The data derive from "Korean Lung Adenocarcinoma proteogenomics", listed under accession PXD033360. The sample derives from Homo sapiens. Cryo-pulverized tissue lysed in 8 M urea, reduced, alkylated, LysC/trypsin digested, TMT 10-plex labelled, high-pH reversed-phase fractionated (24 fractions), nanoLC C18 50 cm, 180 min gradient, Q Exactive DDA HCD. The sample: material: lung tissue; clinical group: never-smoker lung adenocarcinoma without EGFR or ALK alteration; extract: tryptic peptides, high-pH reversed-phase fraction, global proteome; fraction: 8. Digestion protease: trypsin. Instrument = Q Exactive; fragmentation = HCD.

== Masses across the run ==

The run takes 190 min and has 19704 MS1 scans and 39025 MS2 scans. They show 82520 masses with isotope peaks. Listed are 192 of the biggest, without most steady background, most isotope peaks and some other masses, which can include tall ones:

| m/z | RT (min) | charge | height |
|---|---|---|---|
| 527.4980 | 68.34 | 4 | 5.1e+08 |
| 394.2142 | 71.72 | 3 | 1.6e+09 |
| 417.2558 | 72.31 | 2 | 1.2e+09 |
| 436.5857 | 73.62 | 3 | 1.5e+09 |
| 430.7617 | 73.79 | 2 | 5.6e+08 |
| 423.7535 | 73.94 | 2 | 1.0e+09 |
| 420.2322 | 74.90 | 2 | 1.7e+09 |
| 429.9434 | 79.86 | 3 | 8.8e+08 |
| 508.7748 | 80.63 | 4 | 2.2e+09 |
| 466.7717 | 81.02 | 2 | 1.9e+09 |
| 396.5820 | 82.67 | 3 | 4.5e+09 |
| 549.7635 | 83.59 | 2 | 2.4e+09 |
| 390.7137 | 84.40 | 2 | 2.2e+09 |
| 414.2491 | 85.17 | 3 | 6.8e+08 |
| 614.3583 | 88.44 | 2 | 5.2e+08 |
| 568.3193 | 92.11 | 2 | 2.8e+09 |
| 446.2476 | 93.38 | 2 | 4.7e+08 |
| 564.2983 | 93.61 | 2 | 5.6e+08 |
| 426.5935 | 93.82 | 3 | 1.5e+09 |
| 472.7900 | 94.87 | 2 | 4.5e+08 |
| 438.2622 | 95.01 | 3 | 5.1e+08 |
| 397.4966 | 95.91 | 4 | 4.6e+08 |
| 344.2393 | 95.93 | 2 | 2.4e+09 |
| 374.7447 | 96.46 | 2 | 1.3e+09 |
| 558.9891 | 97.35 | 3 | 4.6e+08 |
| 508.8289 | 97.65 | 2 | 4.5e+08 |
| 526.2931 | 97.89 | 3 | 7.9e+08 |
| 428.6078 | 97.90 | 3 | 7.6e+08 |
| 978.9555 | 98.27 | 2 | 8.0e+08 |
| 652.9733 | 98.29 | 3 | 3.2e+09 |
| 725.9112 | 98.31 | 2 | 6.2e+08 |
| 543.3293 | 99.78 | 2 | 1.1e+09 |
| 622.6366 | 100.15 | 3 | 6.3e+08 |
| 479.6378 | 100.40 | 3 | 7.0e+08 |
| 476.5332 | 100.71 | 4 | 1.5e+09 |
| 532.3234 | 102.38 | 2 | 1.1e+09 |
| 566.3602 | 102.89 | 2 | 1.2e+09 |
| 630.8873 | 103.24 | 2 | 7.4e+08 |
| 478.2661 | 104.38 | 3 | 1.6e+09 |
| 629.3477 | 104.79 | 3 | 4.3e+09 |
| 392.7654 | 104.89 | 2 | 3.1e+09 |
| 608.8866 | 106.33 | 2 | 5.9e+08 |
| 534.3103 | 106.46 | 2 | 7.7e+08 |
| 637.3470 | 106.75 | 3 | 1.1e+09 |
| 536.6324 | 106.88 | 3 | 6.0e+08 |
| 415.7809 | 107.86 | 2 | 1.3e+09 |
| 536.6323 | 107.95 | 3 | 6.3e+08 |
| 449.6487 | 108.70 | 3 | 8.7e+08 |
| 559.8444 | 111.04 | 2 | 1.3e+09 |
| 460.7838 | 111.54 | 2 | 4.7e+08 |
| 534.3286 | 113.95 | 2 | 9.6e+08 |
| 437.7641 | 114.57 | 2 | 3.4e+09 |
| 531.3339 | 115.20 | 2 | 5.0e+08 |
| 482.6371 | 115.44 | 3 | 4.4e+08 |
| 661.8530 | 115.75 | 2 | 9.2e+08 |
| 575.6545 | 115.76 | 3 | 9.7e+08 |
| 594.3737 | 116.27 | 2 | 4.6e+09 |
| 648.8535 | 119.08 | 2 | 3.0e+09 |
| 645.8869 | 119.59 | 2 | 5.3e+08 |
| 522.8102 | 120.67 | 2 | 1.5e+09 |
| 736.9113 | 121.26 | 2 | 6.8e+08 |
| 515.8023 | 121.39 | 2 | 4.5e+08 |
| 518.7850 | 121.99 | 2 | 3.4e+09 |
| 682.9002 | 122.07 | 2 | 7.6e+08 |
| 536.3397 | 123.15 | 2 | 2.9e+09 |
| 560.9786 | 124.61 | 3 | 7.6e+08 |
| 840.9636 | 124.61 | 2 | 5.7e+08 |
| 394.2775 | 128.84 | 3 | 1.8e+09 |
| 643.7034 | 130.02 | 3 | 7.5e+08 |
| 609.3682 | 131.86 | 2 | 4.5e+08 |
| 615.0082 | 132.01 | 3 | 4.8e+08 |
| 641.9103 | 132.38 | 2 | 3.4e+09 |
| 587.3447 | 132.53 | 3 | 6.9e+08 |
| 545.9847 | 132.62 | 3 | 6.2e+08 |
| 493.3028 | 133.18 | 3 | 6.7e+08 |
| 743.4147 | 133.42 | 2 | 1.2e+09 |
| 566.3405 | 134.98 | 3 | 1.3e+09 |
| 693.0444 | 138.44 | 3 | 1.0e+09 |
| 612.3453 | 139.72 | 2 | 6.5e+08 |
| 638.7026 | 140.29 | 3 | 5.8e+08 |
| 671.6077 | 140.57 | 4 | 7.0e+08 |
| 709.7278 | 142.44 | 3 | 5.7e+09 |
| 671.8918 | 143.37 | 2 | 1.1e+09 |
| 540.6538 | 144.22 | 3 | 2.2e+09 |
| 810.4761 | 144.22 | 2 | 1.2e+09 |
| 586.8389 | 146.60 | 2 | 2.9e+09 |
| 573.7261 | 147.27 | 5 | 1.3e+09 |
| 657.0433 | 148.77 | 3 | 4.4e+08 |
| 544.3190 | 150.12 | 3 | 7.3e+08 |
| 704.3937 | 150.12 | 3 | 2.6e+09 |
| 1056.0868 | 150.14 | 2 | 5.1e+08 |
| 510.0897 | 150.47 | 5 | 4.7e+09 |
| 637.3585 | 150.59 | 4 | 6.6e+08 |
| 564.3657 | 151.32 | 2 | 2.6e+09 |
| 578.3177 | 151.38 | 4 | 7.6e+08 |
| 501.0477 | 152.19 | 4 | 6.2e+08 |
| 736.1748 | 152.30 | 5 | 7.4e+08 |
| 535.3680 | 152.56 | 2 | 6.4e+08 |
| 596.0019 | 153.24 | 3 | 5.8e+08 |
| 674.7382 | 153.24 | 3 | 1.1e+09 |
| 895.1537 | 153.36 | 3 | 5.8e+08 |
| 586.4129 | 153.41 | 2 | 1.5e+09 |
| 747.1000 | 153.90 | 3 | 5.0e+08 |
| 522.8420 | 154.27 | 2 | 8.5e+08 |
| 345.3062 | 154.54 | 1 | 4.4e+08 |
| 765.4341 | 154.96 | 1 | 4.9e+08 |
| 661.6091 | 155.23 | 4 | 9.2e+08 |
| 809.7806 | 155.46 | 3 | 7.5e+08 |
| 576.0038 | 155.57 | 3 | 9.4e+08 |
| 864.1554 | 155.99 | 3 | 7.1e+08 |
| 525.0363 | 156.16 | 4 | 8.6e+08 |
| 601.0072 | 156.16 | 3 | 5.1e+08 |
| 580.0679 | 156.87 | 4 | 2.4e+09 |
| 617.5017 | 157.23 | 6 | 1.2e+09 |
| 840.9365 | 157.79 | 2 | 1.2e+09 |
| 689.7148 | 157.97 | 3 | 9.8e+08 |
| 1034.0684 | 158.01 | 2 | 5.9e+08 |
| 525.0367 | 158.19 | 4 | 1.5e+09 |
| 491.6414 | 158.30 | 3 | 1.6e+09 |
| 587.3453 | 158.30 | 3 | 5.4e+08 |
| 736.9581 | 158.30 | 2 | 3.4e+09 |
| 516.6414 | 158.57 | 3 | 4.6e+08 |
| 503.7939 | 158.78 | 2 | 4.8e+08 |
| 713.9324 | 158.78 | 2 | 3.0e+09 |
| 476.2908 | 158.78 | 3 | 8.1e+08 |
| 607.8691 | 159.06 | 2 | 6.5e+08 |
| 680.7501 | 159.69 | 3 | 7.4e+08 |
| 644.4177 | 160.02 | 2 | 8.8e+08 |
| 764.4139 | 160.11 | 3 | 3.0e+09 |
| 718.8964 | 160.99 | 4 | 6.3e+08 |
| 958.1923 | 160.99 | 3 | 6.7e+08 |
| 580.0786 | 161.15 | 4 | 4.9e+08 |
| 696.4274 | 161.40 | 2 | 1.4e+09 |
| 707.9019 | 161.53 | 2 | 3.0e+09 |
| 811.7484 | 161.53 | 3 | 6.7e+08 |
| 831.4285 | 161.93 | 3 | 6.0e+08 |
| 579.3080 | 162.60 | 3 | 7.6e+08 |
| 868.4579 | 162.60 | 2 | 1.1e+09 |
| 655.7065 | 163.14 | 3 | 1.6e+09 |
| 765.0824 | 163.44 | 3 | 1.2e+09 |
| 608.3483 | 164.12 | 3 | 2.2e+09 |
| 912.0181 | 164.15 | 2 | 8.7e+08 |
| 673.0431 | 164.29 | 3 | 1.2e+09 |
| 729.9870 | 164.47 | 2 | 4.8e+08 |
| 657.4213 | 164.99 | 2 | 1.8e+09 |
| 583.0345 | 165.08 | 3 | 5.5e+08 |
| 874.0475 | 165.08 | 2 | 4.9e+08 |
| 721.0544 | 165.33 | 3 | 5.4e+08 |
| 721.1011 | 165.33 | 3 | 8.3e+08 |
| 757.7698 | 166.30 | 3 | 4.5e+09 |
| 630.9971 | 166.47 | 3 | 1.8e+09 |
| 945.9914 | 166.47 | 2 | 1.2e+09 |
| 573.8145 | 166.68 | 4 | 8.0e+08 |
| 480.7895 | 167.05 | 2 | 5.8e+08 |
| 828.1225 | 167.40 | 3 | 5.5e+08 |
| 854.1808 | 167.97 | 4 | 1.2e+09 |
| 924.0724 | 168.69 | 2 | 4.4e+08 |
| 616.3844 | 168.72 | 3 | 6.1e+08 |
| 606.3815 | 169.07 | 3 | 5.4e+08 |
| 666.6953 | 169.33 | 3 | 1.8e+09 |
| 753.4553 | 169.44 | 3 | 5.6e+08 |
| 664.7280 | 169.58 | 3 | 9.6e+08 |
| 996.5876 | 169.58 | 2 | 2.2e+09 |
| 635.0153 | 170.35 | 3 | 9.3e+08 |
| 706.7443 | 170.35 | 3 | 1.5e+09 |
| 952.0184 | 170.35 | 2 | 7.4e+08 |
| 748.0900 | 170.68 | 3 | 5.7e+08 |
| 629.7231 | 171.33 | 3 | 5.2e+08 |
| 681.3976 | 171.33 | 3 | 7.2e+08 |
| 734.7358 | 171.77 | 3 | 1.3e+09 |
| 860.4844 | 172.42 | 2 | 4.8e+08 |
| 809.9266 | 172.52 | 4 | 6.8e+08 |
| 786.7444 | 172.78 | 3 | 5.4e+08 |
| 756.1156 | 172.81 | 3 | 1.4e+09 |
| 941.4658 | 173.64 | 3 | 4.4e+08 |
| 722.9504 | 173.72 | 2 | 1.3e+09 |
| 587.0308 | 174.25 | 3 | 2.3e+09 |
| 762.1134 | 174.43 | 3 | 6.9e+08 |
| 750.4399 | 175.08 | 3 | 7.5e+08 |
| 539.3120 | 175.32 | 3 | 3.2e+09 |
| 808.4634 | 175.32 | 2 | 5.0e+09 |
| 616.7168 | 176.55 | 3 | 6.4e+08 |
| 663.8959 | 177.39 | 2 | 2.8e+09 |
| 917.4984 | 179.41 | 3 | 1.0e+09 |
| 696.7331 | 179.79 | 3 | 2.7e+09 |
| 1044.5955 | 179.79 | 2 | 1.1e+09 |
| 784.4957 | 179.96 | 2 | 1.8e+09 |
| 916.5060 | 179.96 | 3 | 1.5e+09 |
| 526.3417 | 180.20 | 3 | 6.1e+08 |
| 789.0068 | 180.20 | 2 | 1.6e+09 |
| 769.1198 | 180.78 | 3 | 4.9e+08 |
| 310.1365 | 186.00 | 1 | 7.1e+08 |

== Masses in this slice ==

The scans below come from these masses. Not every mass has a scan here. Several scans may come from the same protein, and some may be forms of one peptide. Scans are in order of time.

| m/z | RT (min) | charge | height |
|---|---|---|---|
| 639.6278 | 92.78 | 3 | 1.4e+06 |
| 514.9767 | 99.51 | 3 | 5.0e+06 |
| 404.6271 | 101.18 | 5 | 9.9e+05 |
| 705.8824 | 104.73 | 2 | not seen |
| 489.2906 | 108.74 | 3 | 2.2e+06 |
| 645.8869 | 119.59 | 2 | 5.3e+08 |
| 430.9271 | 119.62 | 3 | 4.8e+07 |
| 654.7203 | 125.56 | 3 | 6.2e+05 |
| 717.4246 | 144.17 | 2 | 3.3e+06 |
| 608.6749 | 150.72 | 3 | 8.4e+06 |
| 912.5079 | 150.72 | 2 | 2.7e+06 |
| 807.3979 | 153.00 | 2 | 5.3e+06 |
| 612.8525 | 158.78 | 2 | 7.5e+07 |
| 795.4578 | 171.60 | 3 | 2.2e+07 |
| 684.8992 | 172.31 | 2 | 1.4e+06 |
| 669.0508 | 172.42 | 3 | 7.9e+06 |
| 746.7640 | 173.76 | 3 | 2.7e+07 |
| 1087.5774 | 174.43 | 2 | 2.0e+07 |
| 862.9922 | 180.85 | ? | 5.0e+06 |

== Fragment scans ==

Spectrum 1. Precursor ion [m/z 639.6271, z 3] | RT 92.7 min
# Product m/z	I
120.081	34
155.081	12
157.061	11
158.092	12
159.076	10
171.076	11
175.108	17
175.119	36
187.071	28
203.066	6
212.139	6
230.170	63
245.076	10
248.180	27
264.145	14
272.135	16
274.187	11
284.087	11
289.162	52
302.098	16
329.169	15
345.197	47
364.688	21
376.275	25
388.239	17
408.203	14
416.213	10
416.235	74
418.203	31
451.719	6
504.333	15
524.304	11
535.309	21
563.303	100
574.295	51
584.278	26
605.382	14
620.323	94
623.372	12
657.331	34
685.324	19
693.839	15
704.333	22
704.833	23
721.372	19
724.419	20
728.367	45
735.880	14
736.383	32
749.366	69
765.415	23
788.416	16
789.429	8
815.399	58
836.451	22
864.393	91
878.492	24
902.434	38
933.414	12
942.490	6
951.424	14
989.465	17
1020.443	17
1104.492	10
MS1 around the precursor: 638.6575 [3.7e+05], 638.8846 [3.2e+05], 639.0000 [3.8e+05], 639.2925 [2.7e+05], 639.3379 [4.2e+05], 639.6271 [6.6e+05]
Best match: [TMT6plex]-DAFGEDSSSAM[Oxidation]GVENR, 0.90
Source protein: Nucleolar protein 58 (NOP58, Q9Y2X3)
Interpreted peaks:
y1	175.12
y2	289.16
y3	418.20
y5	574.30
b1	345.20
b2	416.24
b3	563.30
b4	620.32
b5	749.37
b6	864.39
b7	951.42
y1-NH3	158.09
y2-NH3	272.14
y6-CH4SO	657.33
y7-CH4SO	728.37
y8-CH4SO	815.40
y9-CH4SO	902.43
y10-CH4SO	989.47
y11-CH4SO	1104.49
b7-H2O	933.41
b8-H2O	1020.44
a2	388.24
a3	535.31
a5	721.37
int SA	159.08
int GE	187.07
int DS	203.07
int ED	245.08
int GED-H2O	284.09
int GED	302.10
imm. F	120.08
tag ion	230.17

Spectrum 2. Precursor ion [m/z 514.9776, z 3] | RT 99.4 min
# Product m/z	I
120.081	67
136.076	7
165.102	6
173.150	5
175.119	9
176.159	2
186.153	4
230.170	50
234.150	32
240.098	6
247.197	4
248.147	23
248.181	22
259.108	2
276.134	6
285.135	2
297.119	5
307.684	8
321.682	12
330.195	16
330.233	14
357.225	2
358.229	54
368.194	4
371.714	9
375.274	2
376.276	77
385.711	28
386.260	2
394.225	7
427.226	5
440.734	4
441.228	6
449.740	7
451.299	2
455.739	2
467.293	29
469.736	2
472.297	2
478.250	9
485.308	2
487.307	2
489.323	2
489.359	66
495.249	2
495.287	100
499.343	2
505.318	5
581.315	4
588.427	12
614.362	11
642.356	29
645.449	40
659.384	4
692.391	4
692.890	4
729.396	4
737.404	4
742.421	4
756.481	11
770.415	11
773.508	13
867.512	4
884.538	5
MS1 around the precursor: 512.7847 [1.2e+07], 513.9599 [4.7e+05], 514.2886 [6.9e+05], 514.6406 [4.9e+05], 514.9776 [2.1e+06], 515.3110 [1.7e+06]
Best match: [TMT6plex]-QHFQQGVIK[TMT6plex], 0.99
Source protein: Activating signal cointegrator 1 complex subunit 3 (ASCC3, Q8N3C0)
Interpreted peaks:
y1	376.28
y2	489.36
y3	588.43
y4	645.45
y5	773.51
b1	358.23
b2	495.29
b2++	248.15
b3	642.36
b3++	321.68
b4	770.42
b4++	385.71
b5++	449.74
b6++	478.25
y5-NH3	756.48
y6-NH3	884.54
b5-H2O++	440.73
b5-NH3++	441.23
b6-NH3++	469.74
a1	330.23
a2	467.29
a3	614.36
a4	742.42
int FQ	276.13
int HF	285.14
imm. F	120.08
tag ion	230.17

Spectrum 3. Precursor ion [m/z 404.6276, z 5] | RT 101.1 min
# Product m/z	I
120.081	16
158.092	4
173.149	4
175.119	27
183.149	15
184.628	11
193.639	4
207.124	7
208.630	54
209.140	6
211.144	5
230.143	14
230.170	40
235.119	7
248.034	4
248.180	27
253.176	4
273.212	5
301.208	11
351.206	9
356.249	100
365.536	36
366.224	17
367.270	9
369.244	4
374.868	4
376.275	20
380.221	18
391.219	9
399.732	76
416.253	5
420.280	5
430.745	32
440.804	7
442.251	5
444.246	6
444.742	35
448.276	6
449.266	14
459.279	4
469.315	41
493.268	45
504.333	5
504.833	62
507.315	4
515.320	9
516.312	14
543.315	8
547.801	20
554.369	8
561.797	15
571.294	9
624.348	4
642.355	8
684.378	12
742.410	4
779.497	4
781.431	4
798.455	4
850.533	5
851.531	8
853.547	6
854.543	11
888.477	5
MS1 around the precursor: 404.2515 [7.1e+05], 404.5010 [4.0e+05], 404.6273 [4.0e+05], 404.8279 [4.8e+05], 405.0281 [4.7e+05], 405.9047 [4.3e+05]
Best match: [TMT6plex]-RFPEEPHVPLEQRR, 0.99
Source protein: 5'(3')-deoxyribonucleotidase, cytosolic type (NT5C, Q8TCD5)
Interpreted peaks:
y1	175.12
y3	459.28
y3++	230.14
y5++	351.21
y6	798.46
y6++	399.73
y7++	449.27
b1++	193.64
b4++	380.22
b5	888.48
b5++	444.74
b6++	493.27
b7++	561.80
b7+++	374.87
y1-NH3	158.09
y3-NH3	442.25
y4-NH3	571.29
y5-NH3	684.38
y6-NH3	781.43
y6-NH3++	391.22
b2-NH3	516.31
b4-NH3	742.41
int PLEQR	624.35
imm. F	120.08
tag ion	230.17

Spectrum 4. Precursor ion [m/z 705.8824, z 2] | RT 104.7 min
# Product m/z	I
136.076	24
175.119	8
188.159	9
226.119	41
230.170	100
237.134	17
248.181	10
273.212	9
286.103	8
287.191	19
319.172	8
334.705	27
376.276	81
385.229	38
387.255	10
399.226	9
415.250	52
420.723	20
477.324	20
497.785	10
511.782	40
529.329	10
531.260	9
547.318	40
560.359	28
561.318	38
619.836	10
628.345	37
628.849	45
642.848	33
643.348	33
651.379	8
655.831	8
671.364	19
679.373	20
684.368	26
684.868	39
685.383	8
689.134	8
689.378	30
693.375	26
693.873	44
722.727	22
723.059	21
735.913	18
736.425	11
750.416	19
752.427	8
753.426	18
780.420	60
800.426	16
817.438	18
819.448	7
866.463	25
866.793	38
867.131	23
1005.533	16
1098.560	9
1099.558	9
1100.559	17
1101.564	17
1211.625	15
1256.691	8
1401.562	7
Best match: unidentified

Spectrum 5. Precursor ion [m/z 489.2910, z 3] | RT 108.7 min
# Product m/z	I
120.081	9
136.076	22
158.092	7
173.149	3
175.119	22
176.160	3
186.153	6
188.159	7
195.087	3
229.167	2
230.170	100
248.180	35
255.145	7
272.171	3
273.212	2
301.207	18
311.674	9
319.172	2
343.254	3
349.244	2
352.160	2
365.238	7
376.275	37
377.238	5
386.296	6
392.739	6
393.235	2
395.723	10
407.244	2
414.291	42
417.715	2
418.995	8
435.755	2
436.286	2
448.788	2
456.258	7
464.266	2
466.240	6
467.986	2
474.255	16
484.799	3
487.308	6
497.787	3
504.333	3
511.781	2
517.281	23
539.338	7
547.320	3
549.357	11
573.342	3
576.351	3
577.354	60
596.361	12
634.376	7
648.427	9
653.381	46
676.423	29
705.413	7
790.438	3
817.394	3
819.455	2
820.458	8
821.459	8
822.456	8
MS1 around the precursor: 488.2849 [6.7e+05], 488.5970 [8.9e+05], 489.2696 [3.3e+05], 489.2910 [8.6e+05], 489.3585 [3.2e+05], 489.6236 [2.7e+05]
Best match: [TMT6plex]-ALYVHGGYK[TMT6plex], 0.99
Source protein: Attractin (ATRN, O75882)
Interpreted peaks:
y1	376.28
y2	539.34
y3	596.36
y4	653.38
y5	790.44
y5++	395.72
b1	301.21
b2	414.29
b3	577.35
b4	676.42
b5++	407.24
b6++	435.76
b7++	464.27
a1	273.21
a2	386.30
a3	549.36
a4	648.43
int HG	195.09
imm. Y	136.08
tag ion	230.17

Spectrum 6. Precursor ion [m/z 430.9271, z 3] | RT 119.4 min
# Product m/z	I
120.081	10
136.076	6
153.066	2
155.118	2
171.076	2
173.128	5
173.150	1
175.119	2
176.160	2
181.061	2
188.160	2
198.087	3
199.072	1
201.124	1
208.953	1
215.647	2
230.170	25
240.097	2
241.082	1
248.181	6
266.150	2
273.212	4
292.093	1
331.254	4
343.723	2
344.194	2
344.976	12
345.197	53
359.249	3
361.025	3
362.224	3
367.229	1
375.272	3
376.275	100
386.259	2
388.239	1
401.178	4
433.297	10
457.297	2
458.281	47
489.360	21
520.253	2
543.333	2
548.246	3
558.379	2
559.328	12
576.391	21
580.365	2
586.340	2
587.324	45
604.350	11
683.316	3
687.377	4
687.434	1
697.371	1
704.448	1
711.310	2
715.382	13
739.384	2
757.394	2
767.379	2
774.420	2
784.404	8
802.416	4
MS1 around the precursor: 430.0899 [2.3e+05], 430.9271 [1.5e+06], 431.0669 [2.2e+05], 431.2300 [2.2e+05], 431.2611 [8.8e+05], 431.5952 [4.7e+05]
Best match: [TMT6plex]-DIEQSIK[TMT6plex], 0.99
Source protein: Annexin A4 (ANXA4, P09525)
Interpreted peaks:
y1	376.28
y2	489.36
y3	576.39
y4	704.45
b1	345.20
b2	458.28
b3	587.32
b4	715.38
b5	802.42
y1-NH3	359.25
y3-H2O	558.38
y4-H2O++	343.72
b4-H2O	697.37
b5-H2O	784.40
a3	559.33
a5	774.42
int SI-CO	173.13
int SI	201.12
tag ion	230.17

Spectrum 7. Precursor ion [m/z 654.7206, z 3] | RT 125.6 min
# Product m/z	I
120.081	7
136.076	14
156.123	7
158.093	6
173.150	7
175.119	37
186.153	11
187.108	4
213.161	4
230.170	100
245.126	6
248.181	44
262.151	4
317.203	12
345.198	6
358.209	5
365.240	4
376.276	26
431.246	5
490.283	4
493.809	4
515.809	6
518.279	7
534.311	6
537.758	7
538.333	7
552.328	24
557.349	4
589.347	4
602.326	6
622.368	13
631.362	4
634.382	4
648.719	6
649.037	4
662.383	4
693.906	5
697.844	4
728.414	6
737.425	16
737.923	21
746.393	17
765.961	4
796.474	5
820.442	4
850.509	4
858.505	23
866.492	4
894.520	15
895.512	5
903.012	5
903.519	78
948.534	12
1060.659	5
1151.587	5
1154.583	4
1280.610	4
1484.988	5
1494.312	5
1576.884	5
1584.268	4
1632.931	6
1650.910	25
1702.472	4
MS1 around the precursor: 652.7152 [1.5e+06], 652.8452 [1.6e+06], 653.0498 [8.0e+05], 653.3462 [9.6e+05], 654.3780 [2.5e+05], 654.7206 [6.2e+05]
Best match: [TMT6plex]-SNSVEK[TMT6plex]PVSSILSR isolated at M+1, 0.99
Source protein: Ena/VASP-like protein (EVL, Q9UI08)
Interpreted peaks:
y1	175.12
y2	262.15
y6	662.38
y8	858.51
y12++	765.96
b1	317.20
b2	431.25
b3	518.28
b5	746.39
b6++	552.33
b9++	693.91
b10++	737.43
b12++	850.51
y1-NH3	158.09
y2-NH3	245.13
y3-NH3	358.21
y5-H2O	557.35
b10-H2O++	728.41
a3	490.28
precursor-NH3+++	648.72
tag ion	230.17
b10++ M+1	737.92

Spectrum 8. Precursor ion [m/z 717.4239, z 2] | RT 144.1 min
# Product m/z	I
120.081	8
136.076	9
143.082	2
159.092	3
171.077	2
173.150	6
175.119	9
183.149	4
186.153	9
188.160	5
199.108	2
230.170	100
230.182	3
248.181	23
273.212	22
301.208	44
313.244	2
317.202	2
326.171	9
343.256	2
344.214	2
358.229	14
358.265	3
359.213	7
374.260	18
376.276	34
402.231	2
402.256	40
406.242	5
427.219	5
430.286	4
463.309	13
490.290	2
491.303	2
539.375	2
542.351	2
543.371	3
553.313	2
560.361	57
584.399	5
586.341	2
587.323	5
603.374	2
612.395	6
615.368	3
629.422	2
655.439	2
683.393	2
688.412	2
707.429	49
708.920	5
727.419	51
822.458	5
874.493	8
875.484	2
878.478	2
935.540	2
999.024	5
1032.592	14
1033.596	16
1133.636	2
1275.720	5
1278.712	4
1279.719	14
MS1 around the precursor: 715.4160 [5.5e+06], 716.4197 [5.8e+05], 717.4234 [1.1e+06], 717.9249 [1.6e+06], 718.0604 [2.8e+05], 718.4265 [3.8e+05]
Best match: [TMT6plex]-ATPLDFPSK[TMT6plex], 0.99
Source protein: Splicing factor 1 (SF1, Q15637)
Interpreted peaks:
y1	376.28
y2	463.31
y3	560.36
y4	707.43
y5	822.46
y6	935.54
y7	1032.59
y8	1133.64
b1	301.21
b2	402.26
b4	612.40
b5	727.42
b6	874.49
y1-H2O	358.27
y3-H2O	542.35
a1	273.21
a2	374.26
a4	584.40
int TP	199.11
int PLD	326.17
int TPLD	427.22
imm. F	120.08
tag ion	230.17
y7 M+1	1033.60

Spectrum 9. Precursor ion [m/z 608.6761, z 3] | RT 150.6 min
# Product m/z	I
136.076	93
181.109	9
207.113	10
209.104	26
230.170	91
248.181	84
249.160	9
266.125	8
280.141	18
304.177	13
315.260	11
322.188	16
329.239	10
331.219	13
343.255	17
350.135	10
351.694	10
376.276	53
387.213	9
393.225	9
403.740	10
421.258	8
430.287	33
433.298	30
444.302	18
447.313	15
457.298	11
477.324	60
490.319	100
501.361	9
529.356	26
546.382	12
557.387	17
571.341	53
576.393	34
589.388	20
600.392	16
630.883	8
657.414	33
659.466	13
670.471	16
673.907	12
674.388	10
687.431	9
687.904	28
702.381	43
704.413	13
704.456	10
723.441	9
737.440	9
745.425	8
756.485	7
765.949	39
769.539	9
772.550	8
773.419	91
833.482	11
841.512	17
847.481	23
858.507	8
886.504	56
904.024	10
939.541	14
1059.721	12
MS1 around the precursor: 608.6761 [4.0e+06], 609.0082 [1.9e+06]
Best match: [TMT6plex]-VQNMALYADVGGK[TMT6plex], 0.99
Source protein: Translocon-associated protein subunit delta (SSR4, P51571)
Interpreted peaks:
y1	376.28
y2	433.30
y3	490.32
y4	589.39
y5	704.41
b1	329.24
b2	457.30
b3	571.34
b4	702.38
b5	773.42
b6	886.50
a4	674.39
a5	745.43
a6	858.51
int YAD	350.14
imm. Y	136.08
tag ion	230.17

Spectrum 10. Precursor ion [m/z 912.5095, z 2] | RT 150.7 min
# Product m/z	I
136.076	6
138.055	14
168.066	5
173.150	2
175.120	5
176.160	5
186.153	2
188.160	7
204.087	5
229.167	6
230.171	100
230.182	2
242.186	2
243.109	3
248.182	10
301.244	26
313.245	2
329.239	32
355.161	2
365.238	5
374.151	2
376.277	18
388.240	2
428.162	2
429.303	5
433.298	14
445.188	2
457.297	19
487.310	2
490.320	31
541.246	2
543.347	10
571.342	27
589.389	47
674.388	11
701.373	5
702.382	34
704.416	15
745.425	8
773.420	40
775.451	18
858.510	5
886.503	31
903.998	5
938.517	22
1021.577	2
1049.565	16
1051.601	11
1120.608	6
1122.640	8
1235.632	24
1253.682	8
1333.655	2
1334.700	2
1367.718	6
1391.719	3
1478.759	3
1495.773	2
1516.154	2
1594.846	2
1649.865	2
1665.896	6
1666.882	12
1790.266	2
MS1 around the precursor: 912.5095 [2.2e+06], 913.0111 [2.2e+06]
The same neutral mass as scan 9, in a different charge state and at about the same time. Shared peaks include scan 9's b4, b5, b6, y1, y2, y3, y4 and y5.
Best match: [TMT6plex]-VQNMALYADVGGK[TMT6plex], 0.99
Source protein: Translocon-associated protein subunit delta (SSR4, P51571)
Interpreted peaks:
y1	376.28
y2	433.30
y3	490.32
y4	589.39
y5	704.42
y6	775.45
y7	938.52
y8	1051.60
y9	1122.64
y10	1253.68
y11	1367.72
y12	1495.77
b1	329.24
b2	457.30
b3	571.34
b4	702.38
b5	773.42
b6	886.50
b7	1049.57
b8	1120.61
b9	1235.63
b10	1334.70
b11	1391.72
y12-NH3	1478.76
a1	301.24
a2	429.30
a3	543.35
a4	674.39
a5	745.43
a6	858.51
a7	1021.58
precursor-NH3++	904.00
int QN	243.11
int QNM	374.15
int QNMA	445.19
imm. Y	136.08
tag ion	230.17

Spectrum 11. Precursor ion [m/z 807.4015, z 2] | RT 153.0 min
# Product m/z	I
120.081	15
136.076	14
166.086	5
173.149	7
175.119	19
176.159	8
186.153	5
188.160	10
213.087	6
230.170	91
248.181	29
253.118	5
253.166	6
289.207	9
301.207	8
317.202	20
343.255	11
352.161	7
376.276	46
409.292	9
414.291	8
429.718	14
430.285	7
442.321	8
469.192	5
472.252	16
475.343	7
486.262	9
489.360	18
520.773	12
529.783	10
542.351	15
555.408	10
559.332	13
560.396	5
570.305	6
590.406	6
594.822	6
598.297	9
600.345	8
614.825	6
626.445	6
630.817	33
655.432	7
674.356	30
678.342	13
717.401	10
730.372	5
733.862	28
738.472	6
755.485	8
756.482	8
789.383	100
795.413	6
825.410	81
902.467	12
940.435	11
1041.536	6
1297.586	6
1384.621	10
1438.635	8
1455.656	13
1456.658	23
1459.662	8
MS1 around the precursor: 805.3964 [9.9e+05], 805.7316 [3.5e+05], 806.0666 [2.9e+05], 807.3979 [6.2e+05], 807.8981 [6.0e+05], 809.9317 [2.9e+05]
Best match: [TMT6plex]-SLEDDIRSDTSF, 0.90
Source protein: Annexin A4 (ANXA4, P09525)
Interpreted peaks:
y1	166.09
y2	253.12
y4	469.19
y7	825.41
y8	940.44
y11	1297.59
b1	317.20
b2	430.29
b3	559.33
b4	674.36
b5	789.38
b6	902.47
b7++	529.78
b9++	630.82
b7-NH3	1041.54
a1	289.21
int DIRS	472.25
imm. F	120.08
tag ion	230.17

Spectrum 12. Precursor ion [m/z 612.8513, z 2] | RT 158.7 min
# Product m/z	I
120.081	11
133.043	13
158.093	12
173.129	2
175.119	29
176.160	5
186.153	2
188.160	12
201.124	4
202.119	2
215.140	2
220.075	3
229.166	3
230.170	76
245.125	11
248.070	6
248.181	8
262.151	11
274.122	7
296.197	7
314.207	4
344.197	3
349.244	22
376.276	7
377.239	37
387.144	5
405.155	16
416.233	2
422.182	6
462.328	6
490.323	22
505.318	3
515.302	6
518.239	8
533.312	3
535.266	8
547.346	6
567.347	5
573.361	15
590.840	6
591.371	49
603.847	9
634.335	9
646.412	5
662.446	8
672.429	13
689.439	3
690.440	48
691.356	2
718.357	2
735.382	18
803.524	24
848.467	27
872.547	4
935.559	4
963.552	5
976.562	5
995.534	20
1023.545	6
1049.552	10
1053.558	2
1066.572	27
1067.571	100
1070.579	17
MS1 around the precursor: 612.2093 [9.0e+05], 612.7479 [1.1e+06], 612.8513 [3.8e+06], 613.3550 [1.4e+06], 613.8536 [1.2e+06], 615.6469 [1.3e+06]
Best match: [TMT6plex]-FLTVLC[Carbamidomethyl]SR, 0.99
Source protein: Annexin A4 (ANXA4, P09525)
Interpreted peaks:
y1	175.12
y2	262.15
y3	422.18
y4	535.27
y5	634.34
y6	735.38
y7	848.47
b1	377.24
b2	490.32
b3	591.37
b4	690.44
b5	803.52
b6	963.55
y1-NH3	158.09
y2-NH3	245.13
y3-NH3	405.16
y4-NH3	518.24
y6-NH3	718.36
b3-H2O	573.36
b4-H2O	672.43
a1	349.24
a2	462.33
a4	662.45
a6	935.56
precursor-H2O++	603.85
int TV-CO	173.13
int TV	201.12
int LT	215.14
int C[Carbamidomethyl]S-CO	220.08
int C[Carbamidomethyl]S	248.07
int LC[Carbamidomethyl]	274.12
int LTV-H2O	296.20
int LTV	314.21
imm. F	120.08
imm. C(cam)	133.04
tag ion	230.17

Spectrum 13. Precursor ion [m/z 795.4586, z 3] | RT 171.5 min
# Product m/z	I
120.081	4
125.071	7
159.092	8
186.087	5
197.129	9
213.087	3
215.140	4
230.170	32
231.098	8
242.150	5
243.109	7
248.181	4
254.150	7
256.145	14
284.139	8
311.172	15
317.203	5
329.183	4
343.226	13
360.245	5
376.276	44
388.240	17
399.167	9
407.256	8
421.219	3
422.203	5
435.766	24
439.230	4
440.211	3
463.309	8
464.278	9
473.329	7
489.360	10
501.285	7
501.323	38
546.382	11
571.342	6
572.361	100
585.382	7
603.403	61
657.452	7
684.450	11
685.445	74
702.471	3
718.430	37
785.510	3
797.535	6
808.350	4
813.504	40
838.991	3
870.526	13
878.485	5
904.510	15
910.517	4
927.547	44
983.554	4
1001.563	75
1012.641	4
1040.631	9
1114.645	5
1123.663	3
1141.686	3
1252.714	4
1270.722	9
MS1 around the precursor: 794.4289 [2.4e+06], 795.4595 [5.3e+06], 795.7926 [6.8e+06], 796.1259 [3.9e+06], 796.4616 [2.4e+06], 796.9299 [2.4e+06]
Best match: [TMT6plex]-SAIAIQGGLTELPWDGGLK[TMT6plex], 0.99
Source protein: Glycerol-3-phosphate acyltransferase 3 (GPAT3, Q53EU6)
Interpreted peaks:
y1	376.28
y2	489.36
y3	546.38
y4	603.40
y5	718.43
y6	904.51
y7	1001.56
y7++	501.29
y8	1114.65
b1	317.20
b2	388.24
b3	501.32
b4	572.36
b5	685.45
b6	813.50
b7	870.53
b8	927.55
b9	1040.63
b10	1141.69
b11	1270.72
y7-H2O	983.55
b8-NH3	910.52
b10-H2O	1123.66
b11-H2O	1252.71
a2	360.25
a3	473.33
a5	657.45
a6	785.51
a9	1012.64
int QG	186.09
int LT-H2O	197.13
int TE-H2O	213.09
int LT	215.14
int TE	231.10
int IQ	242.15
int QGG	243.11
int PW-CO	256.15
int PW	284.14
int GGLT	329.18
int PWD	399.17
imm. W	159.09
tag ion	230.17

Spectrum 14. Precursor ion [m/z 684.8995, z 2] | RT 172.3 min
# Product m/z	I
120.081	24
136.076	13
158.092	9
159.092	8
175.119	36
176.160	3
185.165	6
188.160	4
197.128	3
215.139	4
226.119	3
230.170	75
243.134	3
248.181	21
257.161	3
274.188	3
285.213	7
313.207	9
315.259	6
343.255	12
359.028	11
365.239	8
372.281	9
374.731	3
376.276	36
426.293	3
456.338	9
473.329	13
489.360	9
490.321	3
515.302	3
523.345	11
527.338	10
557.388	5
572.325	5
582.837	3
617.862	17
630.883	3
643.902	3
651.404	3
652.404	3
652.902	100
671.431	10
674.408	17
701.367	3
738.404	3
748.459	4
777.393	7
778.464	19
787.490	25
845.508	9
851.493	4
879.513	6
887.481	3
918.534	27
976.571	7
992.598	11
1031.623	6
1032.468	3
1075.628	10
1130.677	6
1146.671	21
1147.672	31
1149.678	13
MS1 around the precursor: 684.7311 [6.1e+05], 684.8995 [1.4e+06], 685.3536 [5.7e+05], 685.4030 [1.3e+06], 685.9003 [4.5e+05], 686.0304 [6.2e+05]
Best match: [TMT6plex]-M[Oxidation]LTFLMLVR, 0.99
Source protein: Cullin-associated NEDD8-dissociated protein 1 (CAND1, Q86VP6)
Interpreted peaks:
y1	175.12
y2	274.19
y6	778.46
y7	879.51
y8	992.60
b4	738.40
b5	851.49
y1-NH3	158.09
y2-NH3	257.16
b2-CH4SO	426.29
b3-CH4SO	527.34
b4-CH4SO	674.41
b5-CH4SO	787.49
b6-CH4SO	918.53
b7-CH4SO	1031.62
precursor-CH4SO++	652.90
imm. F	120.08
tag ion	230.17
Probable second peptide in the scan: [TMT6plex]-ILTNFTGVMPPQFK[TMT6plex], charge 3, m/z 684.40; its peaks: y1 376.28, b2 456.34, y2 523.35, b3 557.39, y3 651.40, b4 671.43, y4 748.46, y5 845.51, b7 976.57

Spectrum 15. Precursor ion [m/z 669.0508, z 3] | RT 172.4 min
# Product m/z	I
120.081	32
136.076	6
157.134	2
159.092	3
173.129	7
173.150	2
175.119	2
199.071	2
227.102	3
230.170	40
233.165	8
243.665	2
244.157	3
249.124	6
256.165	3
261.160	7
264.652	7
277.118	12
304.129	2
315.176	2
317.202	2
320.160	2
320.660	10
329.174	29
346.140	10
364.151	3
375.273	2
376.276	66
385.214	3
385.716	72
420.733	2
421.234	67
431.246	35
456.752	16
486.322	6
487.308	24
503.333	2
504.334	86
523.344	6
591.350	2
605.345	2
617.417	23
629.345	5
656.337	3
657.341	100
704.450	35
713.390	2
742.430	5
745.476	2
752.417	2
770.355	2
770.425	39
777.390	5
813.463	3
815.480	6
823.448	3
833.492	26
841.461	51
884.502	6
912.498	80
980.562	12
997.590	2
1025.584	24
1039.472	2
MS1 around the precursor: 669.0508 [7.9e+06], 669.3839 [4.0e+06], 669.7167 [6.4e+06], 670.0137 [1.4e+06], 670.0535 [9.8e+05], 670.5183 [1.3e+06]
Best match: [TMT6plex]-SNPELAAIFESIQK[TMT6plex], 0.95
Source protein: Cullin-associated NEDD8-dissociated protein 1 (CAND1, Q86VP6) (or a close relative)
Interpreted peaks:
y1	376.28
y2	504.33
y3	617.42
y4	704.45
y5	833.49
y6	980.56
b1	317.20
b2	431.25
b4	657.34
b5	770.43
b6	841.46
b7	912.50
b8	1025.58
y2-H2O	486.32
y2-NH3	487.31
y2-NH3++	244.16
y5-H2O	815.48
b5-H2O	752.42
b6-H2O	823.45
a4	629.35
a5	742.43
a6	813.46
a7	884.50
a8	997.59
int PE	227.10
int IF-CO	233.17
int FE-CO	249.12
int LAA	256.17
int IF	261.16
int FE	277.12
int FES-H2O	346.14
int FES	364.15
imm. F	120.08
tag ion	230.17

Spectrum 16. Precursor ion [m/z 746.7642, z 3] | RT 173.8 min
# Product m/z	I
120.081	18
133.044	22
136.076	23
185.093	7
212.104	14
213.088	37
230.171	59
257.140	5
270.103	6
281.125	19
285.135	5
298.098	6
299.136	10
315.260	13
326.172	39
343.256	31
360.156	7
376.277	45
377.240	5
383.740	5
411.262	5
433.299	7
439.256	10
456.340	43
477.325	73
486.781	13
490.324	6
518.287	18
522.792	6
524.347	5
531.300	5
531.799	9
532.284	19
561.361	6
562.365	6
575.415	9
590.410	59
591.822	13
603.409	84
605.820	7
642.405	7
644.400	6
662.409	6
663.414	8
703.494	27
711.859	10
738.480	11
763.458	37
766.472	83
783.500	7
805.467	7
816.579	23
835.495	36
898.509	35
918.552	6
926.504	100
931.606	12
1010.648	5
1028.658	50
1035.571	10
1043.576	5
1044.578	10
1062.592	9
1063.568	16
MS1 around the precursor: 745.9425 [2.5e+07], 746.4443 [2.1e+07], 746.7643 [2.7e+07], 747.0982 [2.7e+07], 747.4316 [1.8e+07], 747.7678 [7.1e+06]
Best match: [TMT6plex]-ILFYC[Carbamidomethyl]HFPDLLLTK[TMT6plex], 0.99
Source protein: Alpha-1,3/1,6-mannosyltransferase ALG2 (ALG2, Q9H553)
Interpreted peaks:
y1	376.28
y2	477.33
y3	590.41
y4	703.49
y5	816.58
y6	931.61
y7	1028.66
b1	343.26
b2	456.34
b3	603.41
b4	766.47
b5	926.50
b6	1063.57
b6++	532.28
b7++	605.82
b9++	711.86
y7-H2O	1010.65
a1	315.26
a3	575.42
a4	738.48
a5	898.51
a6	1035.57
int PD-CO	185.09
int PD	213.09
int HF-CO	257.14
int C[Carbamidomethyl]H-CO	270.10
int HF	285.14
int C[Carbamidomethyl]H	298.10
int PDL	326.17
int FPD	360.16
int PDLL	439.26
imm. F	120.08
imm. C(cam)	133.04
imm. Y	136.08
tag ion	230.17

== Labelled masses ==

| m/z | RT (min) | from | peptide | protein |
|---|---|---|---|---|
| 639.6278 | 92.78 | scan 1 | [TMT6plex]-DAFGEDSSSAM[Oxidation]GVENR | NOP58 |
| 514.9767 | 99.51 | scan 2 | [TMT6plex]-QHFQQGVIK[TMT6plex] | ASCC3 |
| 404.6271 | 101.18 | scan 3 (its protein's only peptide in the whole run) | [TMT6plex]-RFPEEPHVPLEQRR | NT5C (rests on one peptide) |
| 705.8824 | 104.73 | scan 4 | no label | - |
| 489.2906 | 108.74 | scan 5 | [TMT6plex]-ALYVHGGYK[TMT6plex] | ATRN |
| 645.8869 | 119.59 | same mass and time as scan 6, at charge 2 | [TMT6plex]-DIEQSIK[TMT6plex] | ANXA4 |
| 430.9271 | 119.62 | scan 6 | [TMT6plex]-DIEQSIK[TMT6plex] | ANXA4 |
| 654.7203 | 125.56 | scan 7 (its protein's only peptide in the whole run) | [TMT6plex]-SNSVEK[TMT6plex]PVSSILSR isolated at M+1 | EVL (rests on one peptide) |
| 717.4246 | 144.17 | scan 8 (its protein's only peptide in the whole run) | [TMT6plex]-ATPLDFPSK[TMT6plex] | SF1 (rests on one peptide) |
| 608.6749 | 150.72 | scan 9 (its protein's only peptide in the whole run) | [TMT6plex]-VQNMALYADVGGK[TMT6plex] | SSR4 (rests on one peptide) |
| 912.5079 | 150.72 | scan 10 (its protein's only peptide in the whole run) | [TMT6plex]-VQNMALYADVGGK[TMT6plex] | SSR4 (rests on one peptide) |
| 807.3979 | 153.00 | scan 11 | [TMT6plex]-SLEDDIRSDTSF | ANXA4 |
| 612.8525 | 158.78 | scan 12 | [TMT6plex]-FLTVLC[Carbamidomethyl]SR | ANXA4 |
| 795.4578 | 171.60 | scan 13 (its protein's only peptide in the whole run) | [TMT6plex]-SAIAIQGGLTELPWDGGLK[TMT6plex] | GPAT3 (rests on one peptide) |
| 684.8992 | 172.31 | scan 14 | [TMT6plex]-M[Oxidation]LTFLMLVR | CAND1 |
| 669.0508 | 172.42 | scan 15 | [TMT6plex]-SNPELAAIFESIQK[TMT6plex] | CAND1 (or a close relative) |
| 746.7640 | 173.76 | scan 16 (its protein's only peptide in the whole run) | [TMT6plex]-ILFYC[Carbamidomethyl]HFPDLLLTK[TMT6plex] | ALG2 (rests on one peptide) |
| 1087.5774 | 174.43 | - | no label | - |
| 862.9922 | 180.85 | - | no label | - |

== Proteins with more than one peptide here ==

- Scans 6, 11 and 12: 3 peptides of Annexin A4 (ANXA4, P09525). These scans cover residues 135-146, 193-200 and 219-225 of its 319 residues.
- Scans 14 and 15: 2 peptides of Cullin-associated NEDD8-dissociated protein 1 (CAND1, Q86VP6). These scans cover residues 1121-1129 and 1204-1217 of its 1230 residues. 1 of the peptides could also come from a close relative.